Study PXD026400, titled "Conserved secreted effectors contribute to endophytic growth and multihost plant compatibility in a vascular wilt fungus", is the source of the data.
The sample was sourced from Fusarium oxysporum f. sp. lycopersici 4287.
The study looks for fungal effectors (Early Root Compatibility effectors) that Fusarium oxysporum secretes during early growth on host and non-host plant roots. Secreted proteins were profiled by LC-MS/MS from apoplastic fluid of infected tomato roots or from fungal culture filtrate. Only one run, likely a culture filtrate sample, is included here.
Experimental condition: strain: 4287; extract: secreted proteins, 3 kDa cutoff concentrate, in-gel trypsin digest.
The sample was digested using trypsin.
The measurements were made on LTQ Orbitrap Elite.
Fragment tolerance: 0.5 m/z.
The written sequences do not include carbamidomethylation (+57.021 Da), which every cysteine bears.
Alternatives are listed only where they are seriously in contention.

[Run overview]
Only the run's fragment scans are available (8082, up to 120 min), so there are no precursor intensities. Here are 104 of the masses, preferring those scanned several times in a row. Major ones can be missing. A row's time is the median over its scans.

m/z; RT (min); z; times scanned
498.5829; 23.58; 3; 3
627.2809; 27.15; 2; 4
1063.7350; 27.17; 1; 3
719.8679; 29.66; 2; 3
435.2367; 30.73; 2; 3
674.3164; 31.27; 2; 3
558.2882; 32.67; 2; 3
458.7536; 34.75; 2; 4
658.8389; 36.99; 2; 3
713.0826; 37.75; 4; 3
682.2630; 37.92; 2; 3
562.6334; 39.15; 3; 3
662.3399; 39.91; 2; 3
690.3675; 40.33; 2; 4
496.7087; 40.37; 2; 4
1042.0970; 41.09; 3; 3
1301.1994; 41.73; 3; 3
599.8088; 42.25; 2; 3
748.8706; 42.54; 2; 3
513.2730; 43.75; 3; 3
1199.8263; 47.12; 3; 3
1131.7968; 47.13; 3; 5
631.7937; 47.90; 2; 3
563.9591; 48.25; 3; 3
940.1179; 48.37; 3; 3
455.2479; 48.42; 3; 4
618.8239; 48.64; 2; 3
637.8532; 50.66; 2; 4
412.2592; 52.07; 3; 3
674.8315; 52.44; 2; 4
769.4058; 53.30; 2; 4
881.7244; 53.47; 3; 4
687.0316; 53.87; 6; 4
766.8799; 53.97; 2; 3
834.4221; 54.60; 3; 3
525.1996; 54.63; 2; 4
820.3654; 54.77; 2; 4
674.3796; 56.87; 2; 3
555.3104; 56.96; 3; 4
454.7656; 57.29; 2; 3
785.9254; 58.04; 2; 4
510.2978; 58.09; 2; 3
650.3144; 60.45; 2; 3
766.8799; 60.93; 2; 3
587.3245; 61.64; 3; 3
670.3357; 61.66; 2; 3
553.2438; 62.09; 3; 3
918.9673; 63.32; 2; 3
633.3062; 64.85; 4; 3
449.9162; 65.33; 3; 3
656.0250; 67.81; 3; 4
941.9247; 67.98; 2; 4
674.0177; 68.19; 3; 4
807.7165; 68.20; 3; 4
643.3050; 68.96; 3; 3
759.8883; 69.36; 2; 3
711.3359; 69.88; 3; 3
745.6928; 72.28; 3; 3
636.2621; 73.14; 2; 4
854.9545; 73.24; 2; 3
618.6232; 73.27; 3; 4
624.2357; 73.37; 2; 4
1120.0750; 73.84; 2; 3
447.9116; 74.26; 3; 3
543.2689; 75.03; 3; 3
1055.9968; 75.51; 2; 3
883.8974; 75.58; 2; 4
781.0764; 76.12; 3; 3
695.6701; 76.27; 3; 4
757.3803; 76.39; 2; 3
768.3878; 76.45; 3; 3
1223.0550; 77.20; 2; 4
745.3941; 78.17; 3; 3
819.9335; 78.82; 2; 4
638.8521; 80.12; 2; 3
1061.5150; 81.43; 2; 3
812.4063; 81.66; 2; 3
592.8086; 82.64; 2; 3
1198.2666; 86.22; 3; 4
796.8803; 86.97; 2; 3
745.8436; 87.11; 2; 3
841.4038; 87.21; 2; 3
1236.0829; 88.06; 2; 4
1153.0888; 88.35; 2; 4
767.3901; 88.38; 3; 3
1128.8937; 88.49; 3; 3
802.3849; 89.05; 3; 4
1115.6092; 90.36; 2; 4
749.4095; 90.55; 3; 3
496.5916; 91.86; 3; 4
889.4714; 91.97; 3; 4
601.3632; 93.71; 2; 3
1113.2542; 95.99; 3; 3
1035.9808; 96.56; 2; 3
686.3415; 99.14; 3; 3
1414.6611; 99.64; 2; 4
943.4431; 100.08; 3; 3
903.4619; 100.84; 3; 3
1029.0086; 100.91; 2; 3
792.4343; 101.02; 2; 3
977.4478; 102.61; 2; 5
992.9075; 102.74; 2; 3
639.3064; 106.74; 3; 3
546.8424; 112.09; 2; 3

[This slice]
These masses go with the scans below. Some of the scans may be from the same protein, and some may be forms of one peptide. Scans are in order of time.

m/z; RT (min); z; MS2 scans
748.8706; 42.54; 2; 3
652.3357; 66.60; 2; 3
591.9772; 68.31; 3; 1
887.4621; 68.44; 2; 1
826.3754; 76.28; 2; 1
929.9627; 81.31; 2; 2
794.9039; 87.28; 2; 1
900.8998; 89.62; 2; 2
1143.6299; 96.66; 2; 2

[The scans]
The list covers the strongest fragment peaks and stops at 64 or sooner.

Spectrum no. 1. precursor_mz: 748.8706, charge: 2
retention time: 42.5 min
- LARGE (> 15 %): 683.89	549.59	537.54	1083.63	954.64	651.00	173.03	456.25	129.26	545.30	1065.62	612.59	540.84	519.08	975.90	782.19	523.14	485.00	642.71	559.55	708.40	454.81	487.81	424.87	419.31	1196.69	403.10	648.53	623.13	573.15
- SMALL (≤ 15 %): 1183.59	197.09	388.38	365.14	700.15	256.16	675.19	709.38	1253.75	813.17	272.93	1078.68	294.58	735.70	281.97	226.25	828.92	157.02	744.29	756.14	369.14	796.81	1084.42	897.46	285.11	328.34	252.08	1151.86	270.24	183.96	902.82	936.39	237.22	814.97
Ion assignments: b2 at 173.03, b3-18 at 226.25, y9 at 897.46, y10 at 954.64, y11-18 at 1065.62, y11 at 1083.63, y12 at 1196.69, y13 at 1253.75
Proposed sequence: TAAGLEGTSGAFTSAR - 90%

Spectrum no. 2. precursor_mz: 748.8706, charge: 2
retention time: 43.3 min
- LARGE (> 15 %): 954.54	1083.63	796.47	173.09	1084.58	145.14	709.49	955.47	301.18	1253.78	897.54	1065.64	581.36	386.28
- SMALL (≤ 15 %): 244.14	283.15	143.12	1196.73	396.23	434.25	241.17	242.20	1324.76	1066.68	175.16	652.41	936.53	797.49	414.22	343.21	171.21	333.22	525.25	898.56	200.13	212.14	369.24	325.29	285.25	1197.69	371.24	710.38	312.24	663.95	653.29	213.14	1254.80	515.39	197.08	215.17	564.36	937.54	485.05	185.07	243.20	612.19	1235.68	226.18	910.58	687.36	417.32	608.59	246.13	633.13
The same precursor as scan 1. Recurring here: scan 1's b2, y9, y10, y11, y12 and y13.
Ion assignments: a2 at 145.14, b2 at 173.09, y1 at 175.16, b3-18 at 226.18, b3 at 244.14, y2 at 246.13, b4-18 at 283.15, b4 at 301.18, y3 at 333.22, a5 at 386.28, b5-18 at 396.23, b5 at 414.22, y4-17 at 417.32, y4 at 434.25, a6 at 515.39, b6-18 at 525.25, y5-17 at 564.36, y5 at 581.36, y6 at 652.41, y7 at 709.49, y7 isotope at 710.38, y8 at 796.47, y8 isotope at 797.49, y9 at 897.54, y10-18 at 936.53, y10 at 954.54, y10 isotope at 955.47, y11-18 at 1065.64, y11-18 isotope at 1066.68, y11 at 1083.63, y11 isotope at 1084.58, y12 at 1196.73, y12 isotope at 1197.69, y13-18 at 1235.68, y13 at 1253.78, y13 isotope at 1254.80, y14 at 1324.76
Proposed sequence: TAAGLEGTSGAFTSAR - 99%

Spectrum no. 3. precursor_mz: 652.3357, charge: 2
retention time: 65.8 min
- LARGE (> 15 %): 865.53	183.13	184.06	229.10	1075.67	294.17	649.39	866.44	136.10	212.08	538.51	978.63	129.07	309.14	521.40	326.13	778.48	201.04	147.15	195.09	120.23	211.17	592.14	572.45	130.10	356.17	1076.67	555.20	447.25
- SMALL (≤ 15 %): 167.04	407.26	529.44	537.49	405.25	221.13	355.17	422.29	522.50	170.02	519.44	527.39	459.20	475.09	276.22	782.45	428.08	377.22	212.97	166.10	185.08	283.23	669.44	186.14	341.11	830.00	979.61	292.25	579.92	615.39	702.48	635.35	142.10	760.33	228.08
Ion assignments: immonium F at 120.23, y1-18 at 129.07, y1 at 147.15, a2 at 201.04, b2-18 at 211.17, b2-17 at 212.08, b2 at 229.10, y2-18 at 276.22, y2 at 294.17, b3-17 at 309.14, b3 at 326.13, y3 at 407.26, b4-17 at 422.29, y4 at 521.40, y4 isotope at 522.50, y10^2+ at 538.51, y6 at 649.39, y7 at 778.48, y8 at 865.53, y8 isotope at 866.44, y9 at 978.63, y9 isotope at 979.61, y10 at 1075.67, y10 isotope at 1076.67
Proposed sequence: NNPISEGANLFK - 99%

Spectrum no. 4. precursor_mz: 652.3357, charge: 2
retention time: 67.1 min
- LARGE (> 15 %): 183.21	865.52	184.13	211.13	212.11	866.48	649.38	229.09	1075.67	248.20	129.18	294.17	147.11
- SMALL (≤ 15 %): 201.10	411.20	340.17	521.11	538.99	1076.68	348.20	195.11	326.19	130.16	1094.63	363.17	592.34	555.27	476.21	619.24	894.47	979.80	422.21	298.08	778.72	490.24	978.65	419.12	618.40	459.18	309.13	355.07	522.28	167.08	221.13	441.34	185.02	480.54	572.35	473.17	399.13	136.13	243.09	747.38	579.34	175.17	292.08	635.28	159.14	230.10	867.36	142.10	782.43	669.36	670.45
Same precursor as scan 3. Recurring here: scan 3's b2, b3, y1, y2, y6, y8, y9 and y10.
Ion assignments: y1-18 at 129.18, y1 at 147.11, a2 at 201.10, b2-18 at 211.13, b2 at 229.09, y2 at 294.17, a3 at 298.08, b3-17 at 309.13, b3 at 326.19, a4 at 411.20, b4-17 at 422.21, y5 at 592.34, y6 at 649.38, y8 at 865.52, y8 isotope at 866.48, y9 at 978.65, y10 at 1075.67, y10 isotope at 1076.68
Proposed sequence: NNPISEGANLFK - 99%

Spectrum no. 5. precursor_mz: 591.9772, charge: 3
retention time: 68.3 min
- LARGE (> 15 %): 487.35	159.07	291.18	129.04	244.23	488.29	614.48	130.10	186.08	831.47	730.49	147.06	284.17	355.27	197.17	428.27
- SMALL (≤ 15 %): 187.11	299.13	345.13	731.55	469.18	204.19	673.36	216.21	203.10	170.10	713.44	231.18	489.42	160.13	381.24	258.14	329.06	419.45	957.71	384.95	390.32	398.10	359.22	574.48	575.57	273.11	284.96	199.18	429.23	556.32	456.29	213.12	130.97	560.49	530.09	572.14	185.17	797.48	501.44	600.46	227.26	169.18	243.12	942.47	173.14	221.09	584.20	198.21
Ion assignments: y1-18 at 129.04, y1 at 147.06, immonium W at 159.07, b2-17 at 169.18, b2 or y2-18 at 186.08, y2 at 204.19, y5^2+ at 244.23, y3 at 291.18, y4 at 390.32, b4 at 428.27, y5 at 487.35, y5 isotope at 488.29, b5 at 614.48, y6 at 673.36, b6 at 713.44, y7 or y13^2+ at 730.49, b7-17 at 797.48, y8 at 831.47, y9-18 at 942.47
Proposed sequence: GKEIWVTETGWPVSGK - 99%

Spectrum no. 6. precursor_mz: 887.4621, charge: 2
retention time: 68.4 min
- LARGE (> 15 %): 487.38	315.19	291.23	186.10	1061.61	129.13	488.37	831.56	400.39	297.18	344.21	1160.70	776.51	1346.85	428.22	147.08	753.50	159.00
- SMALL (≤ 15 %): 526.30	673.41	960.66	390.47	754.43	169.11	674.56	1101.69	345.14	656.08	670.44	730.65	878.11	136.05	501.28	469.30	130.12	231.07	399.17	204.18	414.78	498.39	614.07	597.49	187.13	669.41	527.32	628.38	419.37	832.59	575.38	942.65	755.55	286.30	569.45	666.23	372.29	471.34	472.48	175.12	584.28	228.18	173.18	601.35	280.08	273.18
Same neutral mass as scan 5, at another charge and at about the same time. The peaks in common include that scan's b4, y1, y2, y3, y5, y6 and y8.
Ion assignments: y1-18 at 129.13, y1 at 147.08, b2-17 at 169.11, b2 at 186.10, y2 at 204.18, y3-18 at 273.18, y3 at 291.23, b3-18 at 297.18, b3 at 315.19, y4-18 at 372.29, a4 at 400.39, b4 at 428.22, y5-18 at 469.30, y5 at 487.38, y5 isotope at 488.37, y6 at 673.41, y13^2+ or y7 at 730.65, y8 at 831.56, y8 isotope at 832.59, y9 at 960.66, y10 at 1061.61, b10 at 1101.69, y11 at 1160.70, y12 at 1346.85
Proposed sequence: GKEIWVTETGWPVSGK - 99%

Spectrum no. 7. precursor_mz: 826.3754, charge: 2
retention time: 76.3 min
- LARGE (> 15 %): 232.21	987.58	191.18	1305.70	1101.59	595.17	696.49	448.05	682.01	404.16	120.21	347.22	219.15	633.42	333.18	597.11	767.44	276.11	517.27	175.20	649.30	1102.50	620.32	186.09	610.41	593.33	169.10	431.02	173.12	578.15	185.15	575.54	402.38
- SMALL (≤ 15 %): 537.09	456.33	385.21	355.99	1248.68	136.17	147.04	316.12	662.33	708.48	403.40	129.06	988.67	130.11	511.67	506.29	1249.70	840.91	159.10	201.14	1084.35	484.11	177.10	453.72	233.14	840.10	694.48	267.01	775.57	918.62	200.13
Ion assignments: immonium F at 120.21, immonium Y at 136.17, y1 at 175.20, a2 at 191.18, b2-18 at 201.14, b2 at 219.15, y2 at 232.21, y3 or b3 at 347.22, b4 at 404.16, y5 at 595.17, y6 at 696.49, y7 at 767.44, y9 at 987.58, y9 isotope at 988.67, y10 at 1101.59, y10 isotope at 1102.50, y11 at 1248.68, y11 isotope at 1249.70, y12 or b12 at 1305.70
Proposed sequence: AFQGFNYGATFTDGR - 99%

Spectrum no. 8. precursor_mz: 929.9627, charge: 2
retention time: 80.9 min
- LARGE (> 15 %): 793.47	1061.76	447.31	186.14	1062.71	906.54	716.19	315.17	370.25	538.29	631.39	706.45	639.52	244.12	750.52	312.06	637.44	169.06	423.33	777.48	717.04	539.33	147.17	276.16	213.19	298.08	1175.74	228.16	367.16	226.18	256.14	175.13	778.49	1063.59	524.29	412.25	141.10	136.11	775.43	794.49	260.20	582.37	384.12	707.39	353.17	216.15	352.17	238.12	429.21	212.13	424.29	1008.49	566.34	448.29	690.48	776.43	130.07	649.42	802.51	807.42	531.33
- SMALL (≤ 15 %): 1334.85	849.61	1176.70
Ion assignments: y1-17 at 130.07, immonium Y at 136.11, y1 at 147.17, b2-17 at 169.06, b2 at 186.14, y2 at 260.20, b3-17 at 298.08, b3 at 315.17, b4-17 at 412.25, y3 at 423.33, b4 at 429.21, y9^2+ at 531.33, y4 at 538.29, b6-17 at 566.34, y5 at 637.44, y13^2+ at 716.19, y6 at 750.52, y7 at 849.61, y9 at 1061.76, y9 isotope at 1062.71, y10 at 1175.74, y10 isotope at 1176.70
Proposed sequence: ANENPGTNPDVLVDYIK - 99%

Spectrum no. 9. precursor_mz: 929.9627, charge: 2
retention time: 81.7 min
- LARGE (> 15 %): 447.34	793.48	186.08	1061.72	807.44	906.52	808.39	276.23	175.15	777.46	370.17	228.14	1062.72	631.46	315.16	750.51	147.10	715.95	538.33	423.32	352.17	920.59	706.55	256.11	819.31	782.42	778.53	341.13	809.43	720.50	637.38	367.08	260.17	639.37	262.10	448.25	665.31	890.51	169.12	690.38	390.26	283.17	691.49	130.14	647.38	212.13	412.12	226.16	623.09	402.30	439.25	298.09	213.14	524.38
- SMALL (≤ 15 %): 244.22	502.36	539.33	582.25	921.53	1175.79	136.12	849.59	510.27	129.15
The same precursor as scan 8. Recurring here: that scan's y3, y4, y5, y6, y7, y9, y10 and y13^2+.
Ion assignments: y1-18 at 129.15, y1-17 at 130.14, immonium Y at 136.12, y1 at 147.10, b2-17 at 169.12, b2 at 186.08, y2 at 260.17, b3-17 at 298.09, b3 at 315.16, b4-17 at 412.12, y3 at 423.32, y4 at 538.33, y5 at 637.38, y13^2+ at 715.95, y6 at 750.51, y7 at 849.59, y9 at 1061.72, y9 isotope at 1062.72, y10 at 1175.79
Proposed sequence: ANENPGTNPDVLVDYIK - 99%

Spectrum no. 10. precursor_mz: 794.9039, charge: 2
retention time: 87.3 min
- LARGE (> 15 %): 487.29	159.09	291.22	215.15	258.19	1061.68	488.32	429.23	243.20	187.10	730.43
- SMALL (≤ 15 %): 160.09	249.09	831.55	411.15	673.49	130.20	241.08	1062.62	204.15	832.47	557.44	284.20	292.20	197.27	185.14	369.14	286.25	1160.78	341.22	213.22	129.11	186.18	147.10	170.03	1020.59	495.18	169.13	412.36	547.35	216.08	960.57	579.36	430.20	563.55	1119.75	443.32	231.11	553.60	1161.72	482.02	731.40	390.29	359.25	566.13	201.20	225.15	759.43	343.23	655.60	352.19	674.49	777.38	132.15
Compared with scan 6, the neutral mass is about 185.12 Da lighter. Shared peaks include that scan's y2, y3, y5, y6, y8, y9, y10 and y11. Moved by the same mass: that scan's b4 to 243.20 (b2 here).
Ion assignments: y1-18 at 129.11, y1-17 at 130.20, y1 at 147.10, immonium W at 159.09, y2-17 at 187.10, y2 at 204.15, a2 at 215.15, b2-18 at 225.15, b2 at 243.20, y3 at 291.22, y4 at 390.29, b3-18 at 411.15, b3 at 429.23, b3 isotope at 430.20, y5 at 487.29, y5 isotope at 488.32, y6 at 673.49, y6 isotope at 674.49, y7 or a6 at 730.43, y8 at 831.55, y9 at 960.57, y10 at 1061.68, y10 isotope at 1062.62, y11 at 1160.78, y11 isotope at 1161.72
Proposed sequence: EIWVTETGWPVSGK - 99%

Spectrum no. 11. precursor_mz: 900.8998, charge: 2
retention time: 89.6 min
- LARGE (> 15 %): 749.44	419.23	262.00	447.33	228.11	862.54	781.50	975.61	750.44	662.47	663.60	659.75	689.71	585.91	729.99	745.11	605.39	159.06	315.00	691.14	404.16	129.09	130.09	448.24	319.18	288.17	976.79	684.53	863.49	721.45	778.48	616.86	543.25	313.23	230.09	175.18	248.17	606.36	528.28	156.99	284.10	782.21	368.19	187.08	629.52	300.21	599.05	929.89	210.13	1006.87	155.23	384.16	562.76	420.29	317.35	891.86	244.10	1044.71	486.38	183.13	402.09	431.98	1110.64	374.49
Ion assignments: y1-18 at 129.09, y2 at 248.17, b3 at 300.21, y8^2+ at 431.98, b4 at 447.33, y8 at 862.54, y8 isotope at 863.49, precursor-18^2+ at 891.86
Proposed sequence: AIDFDDVYQDGNAETK - 55%

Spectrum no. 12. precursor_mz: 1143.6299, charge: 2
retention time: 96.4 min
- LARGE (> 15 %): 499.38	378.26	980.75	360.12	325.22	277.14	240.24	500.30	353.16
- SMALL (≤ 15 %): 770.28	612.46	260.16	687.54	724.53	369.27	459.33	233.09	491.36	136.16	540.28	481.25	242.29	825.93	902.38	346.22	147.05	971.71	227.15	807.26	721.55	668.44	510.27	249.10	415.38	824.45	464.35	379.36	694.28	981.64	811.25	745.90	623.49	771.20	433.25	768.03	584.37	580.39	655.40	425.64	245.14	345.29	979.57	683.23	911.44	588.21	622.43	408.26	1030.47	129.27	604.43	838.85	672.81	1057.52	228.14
Ion assignments: immonium Y at 136.16, y1 at 147.05, y2-18 at 242.29, a2 at 249.10, y2 at 260.16, b2 at 277.14, b3-18 at 360.12, b3 at 378.26, b3 isotope at 379.36, a4 or y5-18 at 481.25, b4-18 at 491.36, y5 at 499.38, y5 isotope at 500.30, b5-18 at 604.43, y6 at 612.46, b5 at 622.43, y13^2+ at 668.44, y8 at 770.28, y8 isotope at 771.20, y10 at 980.75, y10 isotope at 981.64
Proposed sequence: LYTMIQGGSINQPISAIPAAIK - 99%

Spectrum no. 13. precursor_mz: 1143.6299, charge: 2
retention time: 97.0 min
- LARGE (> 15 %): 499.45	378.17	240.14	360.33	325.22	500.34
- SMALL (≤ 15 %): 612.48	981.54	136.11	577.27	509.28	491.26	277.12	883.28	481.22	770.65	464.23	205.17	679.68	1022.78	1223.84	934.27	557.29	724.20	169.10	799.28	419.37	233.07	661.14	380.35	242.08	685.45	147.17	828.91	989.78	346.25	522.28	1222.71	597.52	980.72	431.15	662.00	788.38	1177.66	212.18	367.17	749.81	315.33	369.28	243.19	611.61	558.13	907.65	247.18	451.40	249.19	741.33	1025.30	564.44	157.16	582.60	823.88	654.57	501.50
Same precursor as scan 12. The peaks in common include scan 12's b2, b3, y1, y5, y6, y8 and y10.
Ion assignments: immonium Y at 136.11, y1 at 147.17, a2 at 249.19, b2 at 277.12, b3-18 at 360.33, b3 at 378.17, a4 or y5-18 at 481.22, b4-18 at 491.26, y5 at 499.45, y5 isotope at 500.34, b4 at 509.28, y6 at 612.48, y8 at 770.65, y10 at 980.72, y12 at 1222.71
Proposed sequence: LYTMIQGGSINQPISAIPAAIK - 90%

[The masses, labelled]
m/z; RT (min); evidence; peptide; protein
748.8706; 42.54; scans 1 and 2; TAAGLEGTSGAFTSAR; Probable glucan endo-1,3-beta-glucosidase eglC (A0A0J9WLP2)
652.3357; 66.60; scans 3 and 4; NNPISEGANLFK; Probable glucan endo-1,3-beta-glucosidase eglC (A0A0J9WLP2)
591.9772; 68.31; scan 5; GKEIWVTETGWPVSGK; Probable glucan endo-1,3-beta-glucosidase eglC (A0A0J9WLP2)
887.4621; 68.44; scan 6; GKEIWVTETGWPVSGK; Probable glucan endo-1,3-beta-glucosidase eglC (A0A0J9WLP2)
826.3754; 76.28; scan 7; AFQGFNYGATFTDGR; Probable glucan endo-1,3-beta-glucosidase eglC (A0A0J9WLP2)
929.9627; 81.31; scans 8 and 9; ANENPGTNPDVLVDYIK; Probable glucan endo-1,3-beta-glucosidase eglC (A0A0J9WLP2)
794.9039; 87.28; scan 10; EIWVTETGWPVSGK; Probable glucan endo-1,3-beta-glucosidase eglC (A0A0J9WLP2)
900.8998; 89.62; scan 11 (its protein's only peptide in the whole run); AIDFDDVYQDGNAETK (uncertain); Uncharacterized protein (A0A0J9W5K6), if the peptide is right (rests on one peptide)
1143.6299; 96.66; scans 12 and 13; LYTMIQGGSINQPISAIPAAIK; Probable glucan endo-1,3-beta-glucosidase eglC (A0A0J9WLP2)

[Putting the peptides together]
- Scans 1, 2, 3, 4, 5, 6, 7, 8, 9, 10, 12 and 13: 7 peptides of Probable glucan endo-1,3-beta-glucosidase eglC (FOXG_06359, A0A0J9WLP2). These scans cover residues 19-33, 46-83, 141-157, 210-221 and 233-248 of its 403 residues.